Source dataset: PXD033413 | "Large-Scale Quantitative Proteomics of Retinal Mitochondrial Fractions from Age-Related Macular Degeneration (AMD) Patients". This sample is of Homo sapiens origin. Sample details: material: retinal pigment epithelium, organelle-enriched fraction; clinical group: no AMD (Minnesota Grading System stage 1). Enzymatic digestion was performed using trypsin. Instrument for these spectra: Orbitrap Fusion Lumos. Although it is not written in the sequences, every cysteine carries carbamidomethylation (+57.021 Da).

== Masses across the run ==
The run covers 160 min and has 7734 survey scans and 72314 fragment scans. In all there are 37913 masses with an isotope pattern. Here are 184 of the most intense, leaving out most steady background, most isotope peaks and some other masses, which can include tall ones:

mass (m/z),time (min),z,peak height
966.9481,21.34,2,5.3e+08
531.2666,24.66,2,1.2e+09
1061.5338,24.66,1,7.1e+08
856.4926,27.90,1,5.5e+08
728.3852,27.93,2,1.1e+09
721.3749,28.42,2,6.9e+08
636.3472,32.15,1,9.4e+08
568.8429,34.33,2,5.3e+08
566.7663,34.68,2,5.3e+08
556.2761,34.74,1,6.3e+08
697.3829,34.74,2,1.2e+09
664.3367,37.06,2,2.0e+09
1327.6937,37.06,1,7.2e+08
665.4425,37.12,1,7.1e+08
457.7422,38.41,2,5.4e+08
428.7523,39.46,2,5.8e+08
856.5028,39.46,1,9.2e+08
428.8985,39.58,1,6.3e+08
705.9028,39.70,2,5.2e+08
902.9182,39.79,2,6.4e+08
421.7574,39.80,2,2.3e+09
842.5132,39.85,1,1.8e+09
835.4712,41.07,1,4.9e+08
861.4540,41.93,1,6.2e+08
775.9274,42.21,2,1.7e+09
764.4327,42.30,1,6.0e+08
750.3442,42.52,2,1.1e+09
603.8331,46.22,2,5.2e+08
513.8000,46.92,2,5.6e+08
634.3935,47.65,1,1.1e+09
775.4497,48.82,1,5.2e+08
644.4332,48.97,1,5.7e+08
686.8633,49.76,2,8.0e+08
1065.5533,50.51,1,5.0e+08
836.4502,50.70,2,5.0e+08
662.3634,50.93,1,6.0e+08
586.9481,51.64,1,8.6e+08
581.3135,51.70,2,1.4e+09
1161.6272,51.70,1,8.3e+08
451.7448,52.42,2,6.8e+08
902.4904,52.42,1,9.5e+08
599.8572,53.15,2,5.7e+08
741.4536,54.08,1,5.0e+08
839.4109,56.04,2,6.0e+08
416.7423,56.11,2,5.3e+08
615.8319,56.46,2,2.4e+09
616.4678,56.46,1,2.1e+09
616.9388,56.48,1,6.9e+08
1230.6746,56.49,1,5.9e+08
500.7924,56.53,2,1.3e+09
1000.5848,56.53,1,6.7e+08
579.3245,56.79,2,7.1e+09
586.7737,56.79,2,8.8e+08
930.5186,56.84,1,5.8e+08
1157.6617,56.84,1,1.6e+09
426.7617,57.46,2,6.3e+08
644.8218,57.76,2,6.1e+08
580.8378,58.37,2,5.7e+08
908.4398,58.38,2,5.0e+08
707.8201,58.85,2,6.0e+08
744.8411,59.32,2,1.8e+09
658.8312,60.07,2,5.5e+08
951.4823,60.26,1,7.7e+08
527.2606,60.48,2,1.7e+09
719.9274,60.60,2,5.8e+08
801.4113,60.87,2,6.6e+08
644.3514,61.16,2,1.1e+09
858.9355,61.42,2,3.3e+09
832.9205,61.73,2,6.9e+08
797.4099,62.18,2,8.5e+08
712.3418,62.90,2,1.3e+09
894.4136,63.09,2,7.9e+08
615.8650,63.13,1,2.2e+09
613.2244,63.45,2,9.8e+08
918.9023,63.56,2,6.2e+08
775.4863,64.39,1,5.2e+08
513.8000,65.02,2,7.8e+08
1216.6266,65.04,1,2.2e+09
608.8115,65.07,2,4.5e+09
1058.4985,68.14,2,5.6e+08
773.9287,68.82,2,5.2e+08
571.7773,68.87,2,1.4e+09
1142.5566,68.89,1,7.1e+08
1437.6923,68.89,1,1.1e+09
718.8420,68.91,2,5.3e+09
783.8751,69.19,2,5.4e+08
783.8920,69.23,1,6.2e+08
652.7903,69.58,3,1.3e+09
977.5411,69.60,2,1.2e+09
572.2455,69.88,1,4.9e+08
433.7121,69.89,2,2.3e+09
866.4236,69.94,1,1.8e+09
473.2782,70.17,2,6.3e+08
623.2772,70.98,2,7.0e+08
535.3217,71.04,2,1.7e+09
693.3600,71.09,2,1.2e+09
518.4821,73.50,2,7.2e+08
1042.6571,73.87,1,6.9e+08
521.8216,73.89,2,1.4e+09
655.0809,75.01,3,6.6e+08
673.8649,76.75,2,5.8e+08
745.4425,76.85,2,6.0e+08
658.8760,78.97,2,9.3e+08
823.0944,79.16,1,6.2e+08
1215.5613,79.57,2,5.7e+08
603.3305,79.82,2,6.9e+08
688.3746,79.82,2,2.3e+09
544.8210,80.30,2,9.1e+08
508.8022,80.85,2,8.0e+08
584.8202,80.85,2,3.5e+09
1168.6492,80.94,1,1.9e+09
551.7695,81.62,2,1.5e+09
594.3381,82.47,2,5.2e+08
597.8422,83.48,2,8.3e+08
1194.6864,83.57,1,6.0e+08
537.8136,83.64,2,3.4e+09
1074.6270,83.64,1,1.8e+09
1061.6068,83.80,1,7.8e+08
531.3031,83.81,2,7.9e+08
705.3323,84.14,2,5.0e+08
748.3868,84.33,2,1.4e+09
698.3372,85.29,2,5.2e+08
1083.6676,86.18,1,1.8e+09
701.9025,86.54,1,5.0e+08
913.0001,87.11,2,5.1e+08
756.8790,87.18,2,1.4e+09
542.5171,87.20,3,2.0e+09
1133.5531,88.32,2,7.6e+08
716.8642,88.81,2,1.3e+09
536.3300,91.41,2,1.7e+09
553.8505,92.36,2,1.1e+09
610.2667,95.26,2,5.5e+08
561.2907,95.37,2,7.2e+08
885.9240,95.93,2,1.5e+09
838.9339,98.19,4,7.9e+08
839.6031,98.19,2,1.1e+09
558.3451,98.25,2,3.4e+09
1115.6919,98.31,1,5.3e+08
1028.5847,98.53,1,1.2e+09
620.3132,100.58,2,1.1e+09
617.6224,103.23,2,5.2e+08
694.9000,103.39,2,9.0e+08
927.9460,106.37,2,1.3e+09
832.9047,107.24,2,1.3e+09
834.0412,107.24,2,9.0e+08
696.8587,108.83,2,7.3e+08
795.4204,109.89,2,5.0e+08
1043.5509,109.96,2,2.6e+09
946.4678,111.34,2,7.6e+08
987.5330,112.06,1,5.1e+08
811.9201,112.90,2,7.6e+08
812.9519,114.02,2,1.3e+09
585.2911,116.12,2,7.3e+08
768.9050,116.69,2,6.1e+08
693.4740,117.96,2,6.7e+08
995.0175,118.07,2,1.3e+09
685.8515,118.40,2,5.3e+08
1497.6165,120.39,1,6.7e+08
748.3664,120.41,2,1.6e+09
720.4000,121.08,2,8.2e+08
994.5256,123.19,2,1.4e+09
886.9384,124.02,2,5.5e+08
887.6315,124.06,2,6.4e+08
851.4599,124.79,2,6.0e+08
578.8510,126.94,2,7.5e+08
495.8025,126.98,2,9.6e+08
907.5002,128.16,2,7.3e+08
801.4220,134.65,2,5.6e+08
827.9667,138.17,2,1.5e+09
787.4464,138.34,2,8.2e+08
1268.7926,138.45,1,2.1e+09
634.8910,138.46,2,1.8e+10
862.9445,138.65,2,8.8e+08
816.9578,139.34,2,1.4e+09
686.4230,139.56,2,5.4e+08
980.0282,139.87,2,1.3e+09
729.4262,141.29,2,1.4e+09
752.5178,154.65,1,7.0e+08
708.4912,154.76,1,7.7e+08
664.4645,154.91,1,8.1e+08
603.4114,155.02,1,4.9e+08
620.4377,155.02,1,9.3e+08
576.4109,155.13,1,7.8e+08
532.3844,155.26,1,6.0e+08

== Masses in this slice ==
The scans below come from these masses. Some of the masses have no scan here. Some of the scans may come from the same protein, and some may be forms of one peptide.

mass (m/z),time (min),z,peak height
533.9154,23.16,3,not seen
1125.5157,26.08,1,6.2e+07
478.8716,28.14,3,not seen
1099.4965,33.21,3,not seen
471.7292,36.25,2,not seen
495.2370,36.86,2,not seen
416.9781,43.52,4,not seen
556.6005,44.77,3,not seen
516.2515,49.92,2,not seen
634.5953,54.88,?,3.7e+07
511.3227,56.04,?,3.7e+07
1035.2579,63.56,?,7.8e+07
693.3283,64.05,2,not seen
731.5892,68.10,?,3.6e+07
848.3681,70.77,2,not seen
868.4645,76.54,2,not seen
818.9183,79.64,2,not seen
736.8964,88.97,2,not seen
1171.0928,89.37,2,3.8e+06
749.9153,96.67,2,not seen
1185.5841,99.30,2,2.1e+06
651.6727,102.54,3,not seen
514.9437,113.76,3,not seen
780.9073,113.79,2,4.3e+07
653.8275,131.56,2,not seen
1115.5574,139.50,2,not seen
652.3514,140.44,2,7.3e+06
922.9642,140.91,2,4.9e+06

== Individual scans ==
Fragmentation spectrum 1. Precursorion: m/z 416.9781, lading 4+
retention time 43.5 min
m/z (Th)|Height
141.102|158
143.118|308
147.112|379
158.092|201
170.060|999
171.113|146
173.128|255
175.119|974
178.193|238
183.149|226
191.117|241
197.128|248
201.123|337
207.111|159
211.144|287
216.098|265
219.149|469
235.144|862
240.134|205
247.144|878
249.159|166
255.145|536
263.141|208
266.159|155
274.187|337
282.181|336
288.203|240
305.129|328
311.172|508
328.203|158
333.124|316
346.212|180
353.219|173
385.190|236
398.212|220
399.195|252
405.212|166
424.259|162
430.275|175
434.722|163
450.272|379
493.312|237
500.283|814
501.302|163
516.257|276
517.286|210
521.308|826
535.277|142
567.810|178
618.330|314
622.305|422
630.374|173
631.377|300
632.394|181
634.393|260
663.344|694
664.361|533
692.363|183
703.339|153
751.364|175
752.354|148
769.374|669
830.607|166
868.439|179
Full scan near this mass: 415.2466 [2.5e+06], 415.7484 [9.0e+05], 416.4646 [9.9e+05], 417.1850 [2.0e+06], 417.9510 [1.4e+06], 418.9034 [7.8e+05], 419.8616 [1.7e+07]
Assigned peaks: 521.308 -> b5, 769.374 -> y6, 622.305 -> y5, 450.272 -> b4, 147.112 -> y1, 282.181 -> int. PLA, 516.257 -> y8 2+, 634.393 -> b6, 493.312 -> a5, 385.190 -> y6 2+, 398.212 -> y3, 240.134 -> b2, 868.439 -> y7, 751.364 -> y6-H2O, 434.722 -> y7 2+, 266.159 -> y2-H2O, 752.354 -> y6-NH3, 535.277 -> y4
Peptide matches:
#1 (pyro)-EKPLALYVFSHNHK (0.50)
From: Aldehyde dehydrogenase family 3 member A2 (ALDH3A2, P51648), if the peptide is right

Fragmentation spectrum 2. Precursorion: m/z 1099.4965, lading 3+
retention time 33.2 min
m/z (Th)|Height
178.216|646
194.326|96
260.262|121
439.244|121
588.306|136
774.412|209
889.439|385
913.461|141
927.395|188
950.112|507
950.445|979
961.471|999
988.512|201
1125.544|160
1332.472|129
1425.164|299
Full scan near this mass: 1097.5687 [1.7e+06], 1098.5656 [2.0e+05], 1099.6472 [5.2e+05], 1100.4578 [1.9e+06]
Assigned peaks: 961.471 -> y18 2+, 889.439 -> y8, 774.412 -> y7, 988.512 -> y9, 1125.544 -> y10, 588.306 -> y5
Peptide matches:
#1 GEFDPGQDTYQHPPKDSSGQHVDVSPTSQR (0.60)
From: Aconitate hydratase, mitochondrial (ACO2, Q99798), if the peptide is right

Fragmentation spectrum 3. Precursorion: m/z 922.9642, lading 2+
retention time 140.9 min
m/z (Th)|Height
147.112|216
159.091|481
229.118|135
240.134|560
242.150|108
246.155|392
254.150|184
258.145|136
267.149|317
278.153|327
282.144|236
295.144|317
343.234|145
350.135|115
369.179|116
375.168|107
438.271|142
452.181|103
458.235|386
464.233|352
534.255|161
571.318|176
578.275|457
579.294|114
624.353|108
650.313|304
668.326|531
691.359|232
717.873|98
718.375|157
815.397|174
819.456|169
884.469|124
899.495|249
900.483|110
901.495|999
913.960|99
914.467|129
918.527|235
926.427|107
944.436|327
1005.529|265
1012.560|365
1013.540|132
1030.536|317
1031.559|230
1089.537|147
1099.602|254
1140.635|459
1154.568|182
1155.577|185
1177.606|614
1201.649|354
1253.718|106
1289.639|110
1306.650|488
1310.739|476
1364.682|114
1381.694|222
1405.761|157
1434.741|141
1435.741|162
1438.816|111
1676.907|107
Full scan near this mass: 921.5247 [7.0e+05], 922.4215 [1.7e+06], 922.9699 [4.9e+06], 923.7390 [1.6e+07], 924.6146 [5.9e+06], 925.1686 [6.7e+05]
Assigned peaks: 901.495 -> y7, 1177.606 -> y9, 240.134 -> int. EK-H2O, 668.326 -> b6, 1306.650 -> y10, 159.091 -> imm W, 578.275 -> y4, 464.233 -> y3, 278.153 -> y2, 944.436 -> b8, 1030.536 -> y8, 650.313 -> b6-H2O, 282.144 -> b3, 691.359 -> y5, 1381.694 -> b12, 147.112 -> y1, 1155.577 -> b10 iso1, 254.150 -> a3, 1154.568 -> b10, 815.397 -> b7, 1435.741 -> y11 iso1, 534.255 -> int. EKEF, 718.375 -> y11 2+ iso1, 438.271 -> int. PLLN, 1434.741 -> y11, 258.145 -> int. EK, 229.118 -> int. VE, 914.467 -> precursor-H2O 2+ iso1, 884.469 -> y7-NH3, 1364.682 -> b12-NH3, 624.353 -> int. PLLNW, 926.427 -> b8-H2O, 913.960 -> precursor-H2O 2+, 717.873 -> y11 2+
Peptide matches:
#1 (pyro)-EAVEKEFEPLLNWMK (0.70)
From: Endoplasmin (HSP90B1, P14625), if the peptide is right

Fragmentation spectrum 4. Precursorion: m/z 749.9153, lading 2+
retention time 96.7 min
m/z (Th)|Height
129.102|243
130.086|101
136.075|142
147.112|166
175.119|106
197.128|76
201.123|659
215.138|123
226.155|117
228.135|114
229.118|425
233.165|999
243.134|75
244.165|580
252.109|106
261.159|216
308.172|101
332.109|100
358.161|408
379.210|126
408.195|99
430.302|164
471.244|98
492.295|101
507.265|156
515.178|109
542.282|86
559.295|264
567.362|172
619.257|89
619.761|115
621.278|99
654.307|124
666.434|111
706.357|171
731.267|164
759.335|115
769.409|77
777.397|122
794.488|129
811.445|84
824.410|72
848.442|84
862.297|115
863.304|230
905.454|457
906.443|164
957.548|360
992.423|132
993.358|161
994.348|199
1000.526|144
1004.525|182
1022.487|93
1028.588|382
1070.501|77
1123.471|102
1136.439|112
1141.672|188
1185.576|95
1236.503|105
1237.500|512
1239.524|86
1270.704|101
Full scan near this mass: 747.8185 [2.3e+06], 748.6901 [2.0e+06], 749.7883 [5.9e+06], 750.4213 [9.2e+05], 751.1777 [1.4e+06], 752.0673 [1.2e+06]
Assigned peaks: 201.123 -> a2, 229.118 -> b2, 358.161 -> b3, 1028.588 -> y9, 957.548 -> y8, 129.102 -> y1-H2O, 1141.672 -> y10, 567.362 -> y5, 147.112 -> y1, 430.302 -> y4, 136.075 -> imm Y, 794.488 -> y7, 666.434 -> y6, 130.086 -> y1-NH3, 308.172 -> int. HGL, 1270.704 -> y11, 471.244 -> b4, 542.282 -> b5
Peptide matches:
#1 DLELAYQVHGLLK (0.99)
From: Small ribosomal subunit protein mS39 (PTCD3, Q96EY7)
Another precursor seems to contribute: NHGVVM(ox)PDANKENTLNQLVGAAFGAAGQR, 4+, precursor 749.62. Ions: 175.119 -> y1, 252.109 -> b2, 507.265 -> b5, 559.295 -> y6, 654.307 -> b6, 777.397 -> y8, 848.442 -> y9, 905.454 -> y10, 1004.525 -> y11

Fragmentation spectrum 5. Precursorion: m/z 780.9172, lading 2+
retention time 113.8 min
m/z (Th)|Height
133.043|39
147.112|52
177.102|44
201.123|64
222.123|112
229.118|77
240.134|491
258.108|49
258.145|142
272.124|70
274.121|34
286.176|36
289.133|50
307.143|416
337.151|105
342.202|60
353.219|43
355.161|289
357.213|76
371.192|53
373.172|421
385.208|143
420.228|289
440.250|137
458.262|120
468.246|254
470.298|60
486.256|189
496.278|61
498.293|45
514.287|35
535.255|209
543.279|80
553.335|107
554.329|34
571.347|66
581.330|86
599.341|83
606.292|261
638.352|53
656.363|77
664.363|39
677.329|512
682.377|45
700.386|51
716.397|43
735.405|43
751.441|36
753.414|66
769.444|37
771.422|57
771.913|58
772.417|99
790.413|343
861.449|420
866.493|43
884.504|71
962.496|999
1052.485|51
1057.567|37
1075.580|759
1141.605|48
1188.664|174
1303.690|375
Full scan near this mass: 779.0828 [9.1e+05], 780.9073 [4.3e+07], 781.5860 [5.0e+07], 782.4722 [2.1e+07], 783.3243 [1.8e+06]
Assigned peaks: 962.496 -> y9, 1075.580 -> y10, 677.329 -> y6, 240.134 -> b2-H2O, 373.172 -> b3, 861.449 -> y8, 307.143 -> y2, 1303.690 -> y12, 790.413 -> y7, 355.161 -> b3-H2O, 420.228 -> y3, 606.292 -> y5, 468.246 -> b4-H2O, 535.255 -> y4, 486.256 -> b4, 1188.664 -> y11, 258.145 -> b2, 458.262 -> a4, 772.417 -> precursor-H2O 2+ iso1, 581.330 -> b5-H2O, 599.341 -> b5, 229.118 -> int. DI, 357.213 -> int. KDI, 884.504 -> b8, 571.347 -> a5, 753.414 -> b7-H2O, 201.123 -> int. DI-CO, 470.298 -> int. KDIL, 342.202 -> int. DIL, 771.913 -> precursor-H2O 2+, 771.422 -> b7, 371.192 -> int. IAAD, 147.112 -> y1, 700.386 -> b6, 289.133 -> y2-H2O, 258.108 -> int. AAD, 1141.605 -> b11, 682.377 -> b6-H2O, 866.493 -> b8-H2O, 716.397 -> y13 2+, 133.043 -> imm C(cam), 1057.567 -> y10-H2O, 286.176 -> int. LTA, 274.121 -> int. LC
Peptide matches:
#1 EKDILTAIAADLCK (0.99)
From: Aldehyde dehydrogenase family 3 member A2 (ALDH3A2, P51648)

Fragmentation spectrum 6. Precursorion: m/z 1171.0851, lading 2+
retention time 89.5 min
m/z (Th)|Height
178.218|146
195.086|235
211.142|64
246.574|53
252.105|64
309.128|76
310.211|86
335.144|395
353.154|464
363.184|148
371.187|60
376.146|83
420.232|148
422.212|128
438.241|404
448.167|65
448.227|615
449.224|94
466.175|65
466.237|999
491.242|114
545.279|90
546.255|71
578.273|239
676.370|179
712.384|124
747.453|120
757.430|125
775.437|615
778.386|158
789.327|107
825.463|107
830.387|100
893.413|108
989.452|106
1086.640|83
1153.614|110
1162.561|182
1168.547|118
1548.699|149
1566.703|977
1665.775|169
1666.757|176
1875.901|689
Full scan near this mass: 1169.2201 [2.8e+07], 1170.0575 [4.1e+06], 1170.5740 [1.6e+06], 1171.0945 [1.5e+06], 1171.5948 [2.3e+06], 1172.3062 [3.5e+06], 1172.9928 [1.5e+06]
Assigned peaks: 466.237 -> b5, 1566.703 -> y15, 1875.901 -> y18, 448.227 -> b5-H2O, 775.437 -> b8, 353.154 -> b4, 438.241 -> a5, 335.144 -> b4-H2O, 578.273 -> y6, 195.086 -> b2, 1162.561 -> precursor-NH3 2+, 676.370 -> b7, 1665.775 -> y16, 778.386 -> y8, 1548.699 -> y15-H2O, 363.184 -> y3, 757.430 -> b8-H2O, 1168.547 -> y11, 491.242 -> y5, 893.413 -> y9, 545.279 -> b6-H2O, 310.211 -> int. PIV, 252.105 -> b3, 211.142 -> int. IP
Peptide matches:
#1 HGGTIPIVPTAEFQDSISGASEK (0.99)
From: Glutamate dehydrogenase 2, mitochondrial (GLUD2, P49448)

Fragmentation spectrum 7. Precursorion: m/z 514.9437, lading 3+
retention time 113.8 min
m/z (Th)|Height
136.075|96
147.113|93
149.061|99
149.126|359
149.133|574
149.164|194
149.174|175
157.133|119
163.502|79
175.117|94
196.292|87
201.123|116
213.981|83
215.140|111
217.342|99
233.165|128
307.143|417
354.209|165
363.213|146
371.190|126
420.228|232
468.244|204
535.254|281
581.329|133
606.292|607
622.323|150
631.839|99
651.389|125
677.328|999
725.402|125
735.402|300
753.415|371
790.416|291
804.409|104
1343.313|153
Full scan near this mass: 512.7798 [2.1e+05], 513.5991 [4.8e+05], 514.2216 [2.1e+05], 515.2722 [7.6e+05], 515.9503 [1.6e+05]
Compared with scan 5, the neutral mass is about 18.01 Da lighter. Shared peaks include scan 5's y1, y2, y3, y4, y5, y6 and y7. Moved by the same mass: that scan's b4 to 468.244, b5 to 581.329, b7 to 753.415.
Assigned peaks: 677.328 -> y6, 606.292 -> y5, 307.143 -> y2, 753.415 -> b7, 735.402 -> b7-H2O, 790.416 -> y7, 535.254 -> y4, 420.228 -> y3, 468.244 -> b4, 581.329 -> b5, 371.190 -> int. IAAD, 215.140 -> int. LT, 147.113 -> y1
Peptide matches:
#1 (pyro)-EKDILTAIAADLCK (0.60)
From: Aldehyde dehydrogenase family 3 member A2 (ALDH3A2, P51648), if the peptide is right

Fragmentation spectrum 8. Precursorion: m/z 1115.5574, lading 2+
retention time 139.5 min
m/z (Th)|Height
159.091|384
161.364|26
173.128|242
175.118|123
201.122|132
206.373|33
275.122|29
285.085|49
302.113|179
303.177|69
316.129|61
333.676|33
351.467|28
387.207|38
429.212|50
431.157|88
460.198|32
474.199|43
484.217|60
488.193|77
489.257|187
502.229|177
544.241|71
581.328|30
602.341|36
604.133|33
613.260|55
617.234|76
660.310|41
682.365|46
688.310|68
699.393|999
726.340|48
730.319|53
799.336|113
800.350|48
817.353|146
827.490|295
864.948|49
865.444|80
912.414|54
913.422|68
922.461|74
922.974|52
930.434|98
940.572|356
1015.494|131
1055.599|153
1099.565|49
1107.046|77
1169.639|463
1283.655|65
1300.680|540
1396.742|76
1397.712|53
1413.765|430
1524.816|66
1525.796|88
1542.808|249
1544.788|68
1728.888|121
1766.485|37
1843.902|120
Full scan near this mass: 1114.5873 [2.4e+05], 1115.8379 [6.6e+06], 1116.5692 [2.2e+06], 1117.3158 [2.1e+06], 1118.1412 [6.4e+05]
Assigned peaks: 699.393 -> y5, 1300.680 -> y10, 1169.639 -> y9, 1413.765 -> y11, 159.091 -> imm W, 940.572 -> y7, 827.490 -> y6, 1542.808 -> y12, 173.128 -> a2, 489.257 -> y3, 302.113 -> int. WD, 502.229 -> b4, 1055.599 -> y8, 817.353 -> b6, 201.122 -> b2, 1015.494 -> y15 2+, 175.118 -> y1, 1728.888 -> y13, 1843.902 -> y14, 799.336 -> b6-H2O, 930.434 -> b7, 431.157 -> int. DWE, 865.444 -> y13 2+ iso1, 1107.046 -> precursor-NH3 2+, 488.193 -> int. WDW, 1396.742 -> y11-NH3, 617.234 -> int. WDWE, 922.461 -> y14 2+, 544.241 -> int. DWEL, 303.177 -> y2, 688.310 -> b5, 1283.655 -> y10-NH3, 316.129 -> int. WE, 484.217 -> b4-H2O, 429.212 -> int. WEL, 864.948 -> y13 2+, 682.365 -> y5-NH3, 474.199 -> int. LMND, 660.310 -> a5, 602.341 -> y4
Peptide matches:
#1 TVWDWELMNDIKPIWQR (0.99)
From: Endoplasmin (HSP90B1, P14625)

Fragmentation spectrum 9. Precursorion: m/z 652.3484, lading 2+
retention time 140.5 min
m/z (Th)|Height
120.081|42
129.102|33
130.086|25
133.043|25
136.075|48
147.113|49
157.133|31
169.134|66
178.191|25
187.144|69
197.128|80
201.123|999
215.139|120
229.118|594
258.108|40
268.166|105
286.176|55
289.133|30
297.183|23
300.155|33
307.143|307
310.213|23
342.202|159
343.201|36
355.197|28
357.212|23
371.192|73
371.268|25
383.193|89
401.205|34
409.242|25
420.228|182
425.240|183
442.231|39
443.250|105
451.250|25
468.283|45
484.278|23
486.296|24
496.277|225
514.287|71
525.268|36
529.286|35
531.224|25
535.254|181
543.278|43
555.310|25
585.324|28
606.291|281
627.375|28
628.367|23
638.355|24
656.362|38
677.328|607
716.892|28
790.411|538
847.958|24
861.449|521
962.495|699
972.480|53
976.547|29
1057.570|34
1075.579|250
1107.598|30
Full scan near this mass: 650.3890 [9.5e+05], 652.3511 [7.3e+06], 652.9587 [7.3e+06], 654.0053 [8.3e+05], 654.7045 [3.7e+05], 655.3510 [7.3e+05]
Compared with scan 5, the neutral mass is about 257.14 Da lighter. The peaks in common include that scan's y3, y4, y5, y6, y7, y8, y9 and y10. Shifted by that mass: that scan's b4 to 229.118 (b2 here), b5 to 342.202 (b3 here), b6 to 443.250 (b4 here), b7 to 514.287 (b5 here), b8 to 627.375 (b6 here).
Assigned peaks: 201.123 -> a2, 962.495 -> y9, 677.328 -> y6, 229.118 -> b2, 790.411 -> y7, 861.449 -> y8, 307.143 -> y2, 606.291 -> y5, 1075.579 -> y10, 496.277 -> b5-H2O, 425.240 -> b4-H2O, 420.228 -> y3, 535.254 -> y4, 342.202 -> b3, 215.139 -> int. LT, 443.250 -> b4, 268.166 -> int. LTA-H2O, 197.128 -> int. LT-H2O, 371.192 -> int. IAAD, 514.287 -> b5, 187.144 -> int. LT-CO, 286.176 -> int. LTA, 147.113 -> y1, 258.108 -> int. AAD, 529.286 -> y10-H2O 2+, 1057.570 -> y10-H2O, 129.102 -> y1-H2O, 300.155 -> int. ADL, 289.133 -> y2-H2O, 627.375 -> b6, 130.086 -> y1-NH3, 133.043 -> imm C(cam), 357.212 -> int. TAIA
Peptide matches:
#1 DILTAIAADLCK (0.99)
From: Aldehyde dehydrogenase family 3 member A2 (ALDH3A2, P51648)

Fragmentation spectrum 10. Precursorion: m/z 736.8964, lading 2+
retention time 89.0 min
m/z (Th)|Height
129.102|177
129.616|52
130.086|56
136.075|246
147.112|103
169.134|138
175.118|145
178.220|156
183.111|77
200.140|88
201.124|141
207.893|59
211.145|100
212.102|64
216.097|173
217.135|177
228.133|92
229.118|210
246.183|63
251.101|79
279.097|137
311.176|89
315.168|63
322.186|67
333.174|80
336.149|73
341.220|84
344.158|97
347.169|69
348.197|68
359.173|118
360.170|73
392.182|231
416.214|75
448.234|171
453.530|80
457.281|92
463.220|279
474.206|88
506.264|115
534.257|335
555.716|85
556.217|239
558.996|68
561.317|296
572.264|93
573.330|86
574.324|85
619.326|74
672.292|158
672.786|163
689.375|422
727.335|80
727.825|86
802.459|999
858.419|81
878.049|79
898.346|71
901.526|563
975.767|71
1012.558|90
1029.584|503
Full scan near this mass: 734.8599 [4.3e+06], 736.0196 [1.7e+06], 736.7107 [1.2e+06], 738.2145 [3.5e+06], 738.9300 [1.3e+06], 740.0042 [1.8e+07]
Assigned peaks: 802.459 -> y6, 901.526 -> y7, 1029.584 -> y8, 689.375 -> y5, 561.317 -> y4, 229.118 -> b2, 448.234 -> y3, 175.118 -> y1, 201.124 -> a2, 344.158 -> int. SQQ, 572.264 -> b5, 1012.558 -> y8-NH3, 341.220 -> int. QVL
Peptide matches:
#1 LDSQQVLQLCLR (0.99)
From: BLOC-1-related complex subunit 5 (BORCS5, Q969J3)

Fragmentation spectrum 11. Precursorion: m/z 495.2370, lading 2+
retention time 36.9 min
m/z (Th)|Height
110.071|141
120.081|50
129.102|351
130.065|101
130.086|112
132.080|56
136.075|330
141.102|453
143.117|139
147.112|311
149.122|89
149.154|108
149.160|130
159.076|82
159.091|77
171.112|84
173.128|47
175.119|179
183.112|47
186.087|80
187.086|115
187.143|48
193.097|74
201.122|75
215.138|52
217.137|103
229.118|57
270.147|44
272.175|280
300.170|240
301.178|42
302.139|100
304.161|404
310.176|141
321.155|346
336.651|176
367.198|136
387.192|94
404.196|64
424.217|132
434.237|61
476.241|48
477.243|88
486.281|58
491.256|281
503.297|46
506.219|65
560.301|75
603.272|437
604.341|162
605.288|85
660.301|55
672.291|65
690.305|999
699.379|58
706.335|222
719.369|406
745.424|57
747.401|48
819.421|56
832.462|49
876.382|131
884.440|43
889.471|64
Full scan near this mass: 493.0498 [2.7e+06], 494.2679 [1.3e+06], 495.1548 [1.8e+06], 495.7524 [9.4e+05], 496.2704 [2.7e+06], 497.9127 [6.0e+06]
Assigned peaks: 690.305 -> y6, 603.272 -> y5, 304.161 -> y2, 272.175 -> a2, 300.170 -> b2, 175.119 -> y1, 336.651 -> y6-H2O 2+, 876.382 -> y7, 302.139 -> y5 2+, 159.091 -> imm W, 672.291 -> y6-H2O, 506.219 -> y4
Peptide matches:
#1 LWSPSDER (0.99)
From: Sortilin-related receptor (SORL1, Q92673)

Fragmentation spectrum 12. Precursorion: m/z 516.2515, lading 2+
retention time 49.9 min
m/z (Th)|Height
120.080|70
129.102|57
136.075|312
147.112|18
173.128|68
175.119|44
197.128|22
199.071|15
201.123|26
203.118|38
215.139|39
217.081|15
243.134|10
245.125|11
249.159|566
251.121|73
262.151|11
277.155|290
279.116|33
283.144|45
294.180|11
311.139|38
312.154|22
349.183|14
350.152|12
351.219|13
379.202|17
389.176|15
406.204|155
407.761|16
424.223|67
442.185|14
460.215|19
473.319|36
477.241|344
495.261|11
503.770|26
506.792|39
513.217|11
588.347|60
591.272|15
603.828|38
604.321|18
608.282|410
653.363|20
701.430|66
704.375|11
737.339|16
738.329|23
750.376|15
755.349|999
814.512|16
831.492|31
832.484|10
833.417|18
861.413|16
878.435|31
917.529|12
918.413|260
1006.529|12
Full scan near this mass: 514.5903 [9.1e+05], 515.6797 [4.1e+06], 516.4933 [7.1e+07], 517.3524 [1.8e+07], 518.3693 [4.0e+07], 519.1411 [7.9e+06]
Assigned peaks: 755.349 -> y7, 249.159 -> a2, 608.282 -> y6, 477.241 -> y5, 136.075 -> imm Y, 277.155 -> b2, 918.413 -> y8, 406.204 -> y4, 251.121 -> int. FM-CO, 120.080 -> imm F, 424.223 -> b3, 283.144 -> int. YF-CO, 175.119 -> y1, 311.139 -> int. YF, 279.116 -> int. FM, 738.329 -> y7-NH3, 460.215 -> y5-NH3, 737.339 -> y7-H2O, 389.176 -> y4-NH3, 349.183 -> y3, 350.152 -> int. FMA, 513.217 -> int. YFMA, 262.151 -> y2, 245.125 -> y2-NH3
Peptide matches:
#1 IYFMAGSSR (0.99)
From: Endoplasmin (HSP90B1, P14625)
Another precursor seems to contribute: ESLIDGIKR, 2+, precursor 515.80. Ions: 217.081 -> b2, 473.319 -> y4, 588.347 -> y5, 701.430 -> y6, 814.512 -> y7

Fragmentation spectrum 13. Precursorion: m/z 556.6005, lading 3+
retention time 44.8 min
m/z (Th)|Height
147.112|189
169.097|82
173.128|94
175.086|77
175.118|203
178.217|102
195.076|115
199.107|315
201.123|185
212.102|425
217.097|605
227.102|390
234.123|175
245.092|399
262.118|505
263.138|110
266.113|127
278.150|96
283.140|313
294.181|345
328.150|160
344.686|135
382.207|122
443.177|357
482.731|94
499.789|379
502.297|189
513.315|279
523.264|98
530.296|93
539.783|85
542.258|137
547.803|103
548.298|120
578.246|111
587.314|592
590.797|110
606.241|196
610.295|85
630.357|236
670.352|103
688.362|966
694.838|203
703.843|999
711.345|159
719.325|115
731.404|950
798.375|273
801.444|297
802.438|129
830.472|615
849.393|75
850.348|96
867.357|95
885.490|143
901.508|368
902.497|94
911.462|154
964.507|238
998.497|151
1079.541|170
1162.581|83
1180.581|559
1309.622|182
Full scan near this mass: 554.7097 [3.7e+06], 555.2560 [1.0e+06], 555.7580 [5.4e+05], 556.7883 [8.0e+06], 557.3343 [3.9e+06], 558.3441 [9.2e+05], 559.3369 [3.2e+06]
Assigned peaks: 703.843 -> y13 2+, 688.362 -> y7, 587.314 -> y6, 1180.581 -> y11, 262.118 -> b2, 245.092 -> b2-NH3, 443.177 -> int. PETD, 283.140 -> int. D(-h2o)GK, 801.444 -> y8, 964.507 -> y9, 694.838 -> y13-H2O 2+, 606.241 -> int. PETDY, 147.112 -> y1, 1309.622 -> y12, 234.123 -> a2, 1079.541 -> y10, 328.150 -> int. PET, 344.686 -> y7 2+, 719.325 -> int. PETDYL, 590.797 -> y11 2+, 670.352 -> y7-H2O, 867.357 -> b7, 530.296 -> y5, 1162.581 -> y11-H2O
Peptide matches:
#1 FNPETDYLTGTD(-h2o)GKK (0.65)
#2 FNPETDYLTGT(-h2o)DGKK (0.20)
The doubt is over which residue is modified.
From: Aconitate hydratase, mitochondrial (ACO2, Q99798)

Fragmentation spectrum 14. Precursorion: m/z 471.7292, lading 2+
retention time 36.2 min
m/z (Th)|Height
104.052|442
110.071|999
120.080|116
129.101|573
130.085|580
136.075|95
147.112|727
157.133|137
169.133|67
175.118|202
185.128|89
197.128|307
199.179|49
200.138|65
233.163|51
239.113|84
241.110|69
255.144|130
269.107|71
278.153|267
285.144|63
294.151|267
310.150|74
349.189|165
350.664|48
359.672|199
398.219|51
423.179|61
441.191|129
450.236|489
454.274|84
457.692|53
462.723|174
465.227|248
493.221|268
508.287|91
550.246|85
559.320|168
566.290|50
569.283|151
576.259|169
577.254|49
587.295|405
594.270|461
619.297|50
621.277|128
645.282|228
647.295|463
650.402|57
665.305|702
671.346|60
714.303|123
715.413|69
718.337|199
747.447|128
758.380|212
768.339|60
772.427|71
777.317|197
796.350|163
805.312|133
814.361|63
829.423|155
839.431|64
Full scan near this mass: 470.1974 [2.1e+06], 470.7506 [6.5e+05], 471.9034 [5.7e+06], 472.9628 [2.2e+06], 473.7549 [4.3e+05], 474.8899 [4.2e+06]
Assigned peaks: 110.071 -> imm H, 147.112 -> y1, 665.305 -> b6, 130.085 -> y1-NH3, 129.101 -> y1-H2O, 450.236 -> y4, 647.295 -> b6-H2O, 594.270 -> b5, 104.052 -> imm M, 587.295 -> y5, 197.128 -> a2, 493.221 -> b4, 278.153 -> y2, 294.151 -> y5 2+, 465.227 -> a4, 718.337 -> y6, 359.672 -> y6 2+, 462.723 -> precursor-H2O 2+, 576.259 -> b5-H2O, 349.189 -> y3, 796.350 -> b7, 569.283 -> y5-H2O, 441.191 -> int. MHTA, 239.113 -> int. HT, 310.150 -> int. HTA, 269.107 -> int. MH, 241.110 -> int. MH-CO, 285.144 -> y5-H2O 2+, 350.664 -> y6-H2O 2+
Peptide matches:
#1 (pyro)-QIMHTAMK (0.99)
From: Glutamate dehydrogenase 2, mitochondrial (GLUD2, P49448)

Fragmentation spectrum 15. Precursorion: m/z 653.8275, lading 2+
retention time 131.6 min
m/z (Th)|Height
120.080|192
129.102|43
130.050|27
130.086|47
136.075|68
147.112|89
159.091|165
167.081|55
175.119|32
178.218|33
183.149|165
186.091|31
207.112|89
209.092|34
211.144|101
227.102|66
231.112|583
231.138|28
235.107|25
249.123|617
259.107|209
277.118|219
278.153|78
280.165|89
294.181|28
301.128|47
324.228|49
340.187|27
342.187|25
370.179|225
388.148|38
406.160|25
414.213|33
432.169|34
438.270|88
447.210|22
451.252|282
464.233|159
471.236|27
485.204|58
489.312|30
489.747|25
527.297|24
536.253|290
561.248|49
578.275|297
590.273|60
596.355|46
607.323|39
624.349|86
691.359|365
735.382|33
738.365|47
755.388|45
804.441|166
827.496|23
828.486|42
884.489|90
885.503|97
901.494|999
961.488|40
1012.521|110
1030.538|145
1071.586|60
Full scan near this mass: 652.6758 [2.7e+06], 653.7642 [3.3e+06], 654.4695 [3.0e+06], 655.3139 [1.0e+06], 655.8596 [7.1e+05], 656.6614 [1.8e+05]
Assigned peaks: 901.494 -> y7, 249.123 -> a2, 691.359 -> y5, 578.275 -> y4, 451.252 -> y7 2+, 277.118 -> b2, 259.107 -> b2-H2O, 120.080 -> imm F, 804.441 -> y6, 159.091 -> imm W, 183.149 -> int. PL-CO, 464.233 -> y3, 1030.538 -> y8, 1012.521 -> y8-H2O, 211.144 -> int. PL, 147.112 -> y1, 438.270 -> int. PLLN, 624.349 -> int. PLLNW, 278.153 -> y2, 227.102 -> int. EP, 485.204 -> b4-H2O, 561.248 -> y4-NH3, 324.228 -> int. PLL, 301.128 -> int. NW, 130.086 -> y1-NH3, 755.388 -> int. PLLNWM, 129.102 -> y1-H2O, 388.148 -> b3-H2O, 432.169 -> int. NWM, 209.092 -> int. EP-H2O, 414.213 -> int. LNW, 340.187 -> int. EPL, 406.160 -> b3, 527.297 -> int. LLNW, 447.210 -> y3-NH3
Peptide matches:
#1 EFEPLLNWMK (0.99)
From: Endoplasmin (HSP90B1, P14625)

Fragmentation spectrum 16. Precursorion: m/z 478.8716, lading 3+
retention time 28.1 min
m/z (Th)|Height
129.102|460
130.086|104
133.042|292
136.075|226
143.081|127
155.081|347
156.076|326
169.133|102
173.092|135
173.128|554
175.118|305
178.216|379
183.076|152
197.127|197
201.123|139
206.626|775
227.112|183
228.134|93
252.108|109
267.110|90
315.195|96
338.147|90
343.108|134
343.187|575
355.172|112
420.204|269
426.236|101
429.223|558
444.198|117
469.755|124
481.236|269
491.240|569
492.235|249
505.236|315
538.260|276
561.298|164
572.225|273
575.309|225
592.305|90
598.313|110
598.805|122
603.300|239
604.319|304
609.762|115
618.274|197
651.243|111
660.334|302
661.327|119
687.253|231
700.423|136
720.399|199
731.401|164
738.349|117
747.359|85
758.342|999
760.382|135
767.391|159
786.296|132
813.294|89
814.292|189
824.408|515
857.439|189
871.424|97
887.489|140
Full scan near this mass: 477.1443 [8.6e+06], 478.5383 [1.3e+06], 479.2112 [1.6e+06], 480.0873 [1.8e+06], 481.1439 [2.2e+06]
Assigned peaks: no ion series assigned
Peptide matches: unassigned

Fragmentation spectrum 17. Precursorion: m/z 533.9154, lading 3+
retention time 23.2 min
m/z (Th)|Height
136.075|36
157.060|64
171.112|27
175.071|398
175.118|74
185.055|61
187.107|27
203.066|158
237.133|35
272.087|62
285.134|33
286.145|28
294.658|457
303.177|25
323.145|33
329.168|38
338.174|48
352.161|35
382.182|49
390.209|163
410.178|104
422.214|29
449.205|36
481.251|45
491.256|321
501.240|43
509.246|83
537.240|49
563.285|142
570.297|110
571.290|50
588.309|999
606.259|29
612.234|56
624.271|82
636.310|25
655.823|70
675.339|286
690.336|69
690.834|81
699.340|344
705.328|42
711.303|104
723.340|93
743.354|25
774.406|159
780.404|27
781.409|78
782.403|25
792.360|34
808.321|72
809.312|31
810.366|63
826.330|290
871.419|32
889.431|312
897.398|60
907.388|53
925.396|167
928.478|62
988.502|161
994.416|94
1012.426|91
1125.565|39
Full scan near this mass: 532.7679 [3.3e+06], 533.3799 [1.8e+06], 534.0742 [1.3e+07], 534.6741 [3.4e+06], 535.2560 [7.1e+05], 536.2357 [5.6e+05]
Assigned peaks: 588.309 -> y5, 294.658 -> y5 2+, 175.071 -> a2, 699.340 -> y13 2+, 491.256 -> y4, 889.431 -> y8, 826.330 -> b8, 675.339 -> y6, 925.396 -> b9, 390.209 -> y3, 988.502 -> y9, 774.406 -> y7, 203.066 -> b2, 563.285 -> y10 2+, 570.297 -> y5-H2O, 711.303 -> b7, 410.178 -> int. SGQH, 994.416 -> b10-H2O, 1012.426 -> b10, 690.834 -> y13-H2O 2+ iso1, 175.118 -> y1, 808.321 -> b8-H2O, 655.823 -> y12 2+, 690.336 -> y13-H2O 2+, 272.087 -> b3-H2O, 185.055 -> b2-H2O, 897.398 -> a9, 612.234 -> b6, 907.388 -> b9-H2O, 338.174 -> y6 2+, 1125.565 -> y10, 329.168 -> y6-H2O 2+, 237.133 -> int. HV, 352.161 -> int. HVD, 323.145 -> int. GQH, 871.419 -> y8-H2O, 422.214 -> int. GQHV, 286.145 -> y5-NH3 2+, 187.107 -> int. VS, 303.177 -> y2
Peptide matches:
#1 DSSGQHVDVSPTSQR (0.99)
From: Aconitate hydratase, mitochondrial (ACO2, Q99798)

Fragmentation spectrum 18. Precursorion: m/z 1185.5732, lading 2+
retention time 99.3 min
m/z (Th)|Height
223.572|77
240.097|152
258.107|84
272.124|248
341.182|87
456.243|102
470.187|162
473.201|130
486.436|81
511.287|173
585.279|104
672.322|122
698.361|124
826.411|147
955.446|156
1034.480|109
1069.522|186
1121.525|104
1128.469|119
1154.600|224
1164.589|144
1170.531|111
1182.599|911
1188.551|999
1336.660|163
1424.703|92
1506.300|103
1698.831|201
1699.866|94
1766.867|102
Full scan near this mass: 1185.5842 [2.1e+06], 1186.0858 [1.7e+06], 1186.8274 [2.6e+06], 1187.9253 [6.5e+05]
Assigned peaks: 1188.551 -> y11, 1182.599 -> b12, 272.124 -> b3, 1154.600 -> a12, 1698.831 -> y16, 1069.522 -> b11, 511.287 -> int. PDKGL, 1336.660 -> b14, 240.097 -> int. QE-H2O, 1164.589 -> b12-H2O, 473.201 -> y4-H2O, 672.322 -> b7, 1170.531 -> y11-H2O, 1034.480 -> y9, 1766.867 -> b18, 456.243 -> b5, 341.182 -> int. PDK, 258.107 -> int. QE
Peptide matches:
#1 EAALASEPDKGLPGPEGFLQEQS (0.90)
From: Transmembrane protein 98 (TMEM98, Q9Y2Y6)

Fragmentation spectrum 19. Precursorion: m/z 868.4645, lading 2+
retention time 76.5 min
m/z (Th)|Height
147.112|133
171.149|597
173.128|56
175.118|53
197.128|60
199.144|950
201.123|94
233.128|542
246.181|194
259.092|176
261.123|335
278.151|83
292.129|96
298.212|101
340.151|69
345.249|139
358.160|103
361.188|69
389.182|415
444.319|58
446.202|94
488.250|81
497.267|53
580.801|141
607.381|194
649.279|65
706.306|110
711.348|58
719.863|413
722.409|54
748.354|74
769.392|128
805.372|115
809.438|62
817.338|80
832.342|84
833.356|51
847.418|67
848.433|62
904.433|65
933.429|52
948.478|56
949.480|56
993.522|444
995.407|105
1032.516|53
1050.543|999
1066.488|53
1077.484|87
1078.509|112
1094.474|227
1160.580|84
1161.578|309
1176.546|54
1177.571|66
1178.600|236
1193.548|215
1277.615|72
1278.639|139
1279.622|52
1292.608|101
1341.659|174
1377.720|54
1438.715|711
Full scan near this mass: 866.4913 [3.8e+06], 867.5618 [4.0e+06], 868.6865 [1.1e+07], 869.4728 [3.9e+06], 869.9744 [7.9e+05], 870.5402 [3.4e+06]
Assigned peaks: 1050.543 -> y10, 199.144 -> b2, 1438.715 -> y13, 171.149 -> a2, 233.128 -> int. PY-CO, 993.522 -> y9, 389.182 -> int. PYQ, 719.863 -> y13 2+, 261.123 -> int. PY, 1161.578 -> y11-NH3, 1178.600 -> y11, 607.381 -> y5, 246.181 -> y2, 1341.659 -> y12, 580.801 -> y11-H2O 2+, 345.249 -> y3, 147.112 -> y1, 769.392 -> y14 2+, 1292.608 -> b12, 298.212 -> b3, 292.129 -> int. YQ, 446.202 -> int. PYQG, 1160.580 -> y11-H2O, 488.250 -> int. VPYQ, 649.279 -> int. PSSDYV, 809.438 -> y7, 197.128 -> int. VP, 711.348 -> y13-NH3 2+, 444.319 -> y4, 722.409 -> y6, 497.267 -> y9 2+
Peptide matches:
#1 VVVPYQGPSSDYVVVK (0.99)
From: Sortilin-related receptor (SORL1, Q92673)

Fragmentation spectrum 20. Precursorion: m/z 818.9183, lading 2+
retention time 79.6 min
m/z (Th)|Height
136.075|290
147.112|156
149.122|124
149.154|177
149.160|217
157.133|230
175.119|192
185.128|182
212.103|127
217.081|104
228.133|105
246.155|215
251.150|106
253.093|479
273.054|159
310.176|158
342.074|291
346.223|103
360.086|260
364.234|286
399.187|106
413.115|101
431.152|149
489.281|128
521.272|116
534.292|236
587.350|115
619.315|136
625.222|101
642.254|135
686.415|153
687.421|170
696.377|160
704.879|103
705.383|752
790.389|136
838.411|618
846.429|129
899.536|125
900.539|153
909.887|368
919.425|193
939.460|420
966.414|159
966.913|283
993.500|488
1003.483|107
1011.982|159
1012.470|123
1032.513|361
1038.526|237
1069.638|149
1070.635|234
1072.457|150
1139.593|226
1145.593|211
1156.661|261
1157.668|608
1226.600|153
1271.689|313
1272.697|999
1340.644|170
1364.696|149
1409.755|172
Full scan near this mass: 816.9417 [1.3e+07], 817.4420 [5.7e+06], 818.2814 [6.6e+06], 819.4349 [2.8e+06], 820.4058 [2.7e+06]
Assigned peaks: 1032.513 -> y8, 136.075 -> imm Y, 1145.593 -> y9, 919.425 -> y7, 175.119 -> y1, 790.389 -> y6, 489.281 -> y4
Peptide matches:
#1 ITNYLLEWDEGKR (0.90)
From: Fibronectin type III domain-containing protein 3B (FNDC3B, Q53EP0)
Another precursor seems to contribute: LLHDSGLNVVVLEAR, 2+, precursor 817.96. Ions: 246.155 -> y2, 364.234 -> b3, 587.350 -> y5, 686.415 -> y6, 899.536 -> y8, 1069.638 -> y10, 1156.661 -> y11, 1271.689 -> y12

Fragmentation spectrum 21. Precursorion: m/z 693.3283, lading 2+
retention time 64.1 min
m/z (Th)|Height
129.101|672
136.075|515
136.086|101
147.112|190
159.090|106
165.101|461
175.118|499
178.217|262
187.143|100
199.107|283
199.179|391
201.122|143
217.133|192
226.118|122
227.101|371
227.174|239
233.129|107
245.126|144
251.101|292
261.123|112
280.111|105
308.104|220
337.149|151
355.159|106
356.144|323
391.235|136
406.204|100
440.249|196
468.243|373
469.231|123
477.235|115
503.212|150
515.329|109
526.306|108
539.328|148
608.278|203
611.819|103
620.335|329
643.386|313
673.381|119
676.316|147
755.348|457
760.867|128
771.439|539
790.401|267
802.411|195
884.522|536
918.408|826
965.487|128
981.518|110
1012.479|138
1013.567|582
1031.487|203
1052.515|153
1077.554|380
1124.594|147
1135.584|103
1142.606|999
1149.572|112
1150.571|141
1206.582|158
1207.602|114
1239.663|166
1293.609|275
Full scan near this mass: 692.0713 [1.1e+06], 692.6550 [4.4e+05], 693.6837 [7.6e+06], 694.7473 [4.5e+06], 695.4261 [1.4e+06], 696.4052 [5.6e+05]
Compared with scan 12, this peptide measures about 354.15 Da heavier. The peaks in common include that scan's y1, y4, y5, y6, y7 and y8.
Assigned peaks: 918.408 -> y8, 136.075 -> imm Y, 175.118 -> y1, 755.348 -> y7, 468.243 -> b4, 1031.487 -> y9, 608.278 -> y6, 440.249 -> a4, 337.149 -> b3-H2O, 245.126 -> y2-NH3, 477.235 -> y5, 355.159 -> b3, 406.204 -> y4
Peptide matches:
#1 (pyro)-QDKIYFMAGSSR (0.99)
From: Endoplasmin (HSP90B1, P14625)
Another precursor seems to contribute: FPEEIQQQIVR, 2+, precursor 693.87. Ions: 503.212 -> b4, 515.329 -> y4, 643.386 -> y5, 771.439 -> y6, 884.522 -> y7, 1013.567 -> y8, 1142.606 -> y9, 1239.663 -> y10

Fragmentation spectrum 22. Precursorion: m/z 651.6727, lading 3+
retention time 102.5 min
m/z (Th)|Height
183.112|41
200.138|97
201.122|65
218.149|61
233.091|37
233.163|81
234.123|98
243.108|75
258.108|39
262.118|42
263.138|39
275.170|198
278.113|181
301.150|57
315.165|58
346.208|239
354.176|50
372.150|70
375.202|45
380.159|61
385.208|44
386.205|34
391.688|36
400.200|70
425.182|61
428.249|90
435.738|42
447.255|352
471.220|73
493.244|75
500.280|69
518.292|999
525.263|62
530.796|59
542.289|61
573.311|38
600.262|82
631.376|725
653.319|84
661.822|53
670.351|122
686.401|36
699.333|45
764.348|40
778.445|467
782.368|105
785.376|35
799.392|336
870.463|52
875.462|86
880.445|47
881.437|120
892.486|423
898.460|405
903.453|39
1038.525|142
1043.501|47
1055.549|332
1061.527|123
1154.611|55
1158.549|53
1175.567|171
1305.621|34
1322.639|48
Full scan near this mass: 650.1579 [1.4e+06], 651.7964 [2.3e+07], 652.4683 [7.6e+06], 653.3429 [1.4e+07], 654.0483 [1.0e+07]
Assigned peaks: 518.292 -> y6, 631.376 -> y7, 778.445 -> y8, 892.486 -> y9, 898.460 -> b8, 447.255 -> y5, 799.392 -> b7, 1055.549 -> y10, 346.208 -> y4, 275.170 -> y3, 278.113 -> int. YN, 1175.567 -> b10, 1038.525 -> y10-NH3, 1061.527 -> b9, 670.351 -> b6, 881.437 -> b8-NH3, 782.368 -> b7-NH3, 234.123 -> int. NF-CO, 200.138 -> b2, 428.249 -> b4, 875.462 -> y9-NH3, 653.319 -> b6-NH3, 243.108 -> int. NQ, 471.220 -> int. DINQ, 372.150 -> int. NQE, 400.200 -> b7 2+, 500.280 -> y6-H2O, 201.122 -> y2-NH3, 525.263 -> b5-NH3, 425.182 -> int. YNF, 218.149 -> y2, 542.289 -> b5, 315.165 -> b3, 301.150 -> int. ATAG, 1154.611 -> y11, 661.822 -> b11 2+, 1158.549 -> b10-NH3, 870.463 -> a8, 1322.639 -> b11, 880.445 -> b8-H2O, 375.202 -> int. NFL, 262.118 -> int. NF, 183.112 -> b2-NH3, 258.108 -> int. QE, 263.138 -> b5-NH3 2+, 391.688 -> b7-NH3 2+
Peptide matches:
#1 AKDINQEVYNFLATAGAK (0.99)
From: Aconitate hydratase, mitochondrial (ACO2, Q99798)

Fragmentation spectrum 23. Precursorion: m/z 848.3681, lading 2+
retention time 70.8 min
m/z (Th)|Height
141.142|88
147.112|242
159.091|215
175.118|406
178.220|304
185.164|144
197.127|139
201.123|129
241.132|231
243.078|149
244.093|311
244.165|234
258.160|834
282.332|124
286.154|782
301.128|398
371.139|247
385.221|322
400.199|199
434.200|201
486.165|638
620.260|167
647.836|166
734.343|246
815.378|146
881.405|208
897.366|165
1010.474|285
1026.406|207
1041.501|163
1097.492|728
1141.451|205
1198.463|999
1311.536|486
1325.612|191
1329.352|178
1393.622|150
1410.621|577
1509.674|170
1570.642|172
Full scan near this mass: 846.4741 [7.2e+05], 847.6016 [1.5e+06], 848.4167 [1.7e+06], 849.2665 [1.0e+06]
Assigned peaks: 1097.492 -> y9, 486.165 -> b4, 1010.474 -> y8, 371.139 -> b3, 734.343 -> y6, 147.112 -> y1, 244.165 -> y2, 881.405 -> y7, 1325.612 -> y11, 243.078 -> b2
Peptide matches:
#1 (pyro)-EMQDLSEFCSDKPK (0.75)
From: PAT complex subunit CCDC47 (CCDC47, Q96A33), if the peptide is right

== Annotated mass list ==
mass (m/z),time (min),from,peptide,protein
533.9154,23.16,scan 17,DSSGQHVDVSPTSQR,ACO2
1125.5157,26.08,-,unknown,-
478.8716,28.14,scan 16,unknown,-
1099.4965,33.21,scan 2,GEFDPGQDTYQHPPKDSSGQHVDVSPTSQR (uncertain),"ACO2, if the peptide is right"
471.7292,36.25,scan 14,(pyro)-QIMHTAMK,GLUD2
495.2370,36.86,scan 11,LWSPSDER,SORL1
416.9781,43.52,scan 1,(pyro)-EKPLALYVFSHNHK (uncertain),"ALDH3A2, if the peptide is right"
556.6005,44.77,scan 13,FNPETDYLTGTD(-h2o)GKK (site uncertain),ACO2
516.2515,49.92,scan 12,IYFMAGSSR,HSP90B1
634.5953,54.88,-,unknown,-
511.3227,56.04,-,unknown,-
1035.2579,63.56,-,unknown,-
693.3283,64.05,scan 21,(pyro)-QDKIYFMAGSSR,HSP90B1
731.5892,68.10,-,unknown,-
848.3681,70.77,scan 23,(pyro)-EMQDLSEFCSDKPK (uncertain),"CCDC47, if the peptide is right"
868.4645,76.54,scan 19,VVVPYQGPSSDYVVVK,SORL1
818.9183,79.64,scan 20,ITNYLLEWDEGKR,FNDC3B
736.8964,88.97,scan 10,LDSQQVLQLCLR,BORCS5
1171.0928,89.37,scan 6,HGGTIPIVPTAEFQDSISGASEK,GLUD2
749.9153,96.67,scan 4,DLELAYQVHGLLK,PTCD3
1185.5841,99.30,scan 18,EAALASEPDKGLPGPEGFLQEQS,TMEM98
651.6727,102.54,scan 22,AKDINQEVYNFLATAGAK,ACO2
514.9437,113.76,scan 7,(pyro)-EKDILTAIAADLCK (uncertain),"ALDH3A2, if the peptide is right"
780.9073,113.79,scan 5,EKDILTAIAADLCK,ALDH3A2
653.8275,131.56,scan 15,EFEPLLNWMK,HSP90B1
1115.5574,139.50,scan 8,TVWDWELMNDIKPIWQR,HSP90B1
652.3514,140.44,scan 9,DILTAIAADLCK,ALDH3A2
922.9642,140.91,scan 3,(pyro)-EAVEKEFEPLLNWMK (uncertain),"HSP90B1, if the peptide is right"

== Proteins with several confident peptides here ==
- Scans 5 and 9: 2 peptides of Aldehyde dehydrogenase family 3 member A2 (ALDH3A2, P51648). These scans cover residues 38-51 of its 485 residues. Scans 1 and 7 may belong here too.
- Scans 6 and 14: 2 peptides of Glutamate dehydrogenase 2, mitochondrial (GLUD2, P49448). These scans cover residues 481-503 and 520-527 of its 558 residues.
- Scans 8, 12, 15 and 21: 4 peptides of Endoplasmin (HSP90B1, P14625). These scans cover residues 329-345, 535-546 and 614-623 of its 803 residues. Scan 3 may belong here too.
- Scans 11 and 19: 2 peptides of Sortilin-related receptor (SORL1, Q92673). These scans cover residues 632-639 and 1911-1926 of its 2214 residues.
- Scans 13, 17 and 22: 3 peptides of Aconitate hydratase, mitochondrial (ACO2, Q99798). These scans cover residues 143-160, 507-521 and 550-564 of its 780 residues. Scan 2 may belong here too.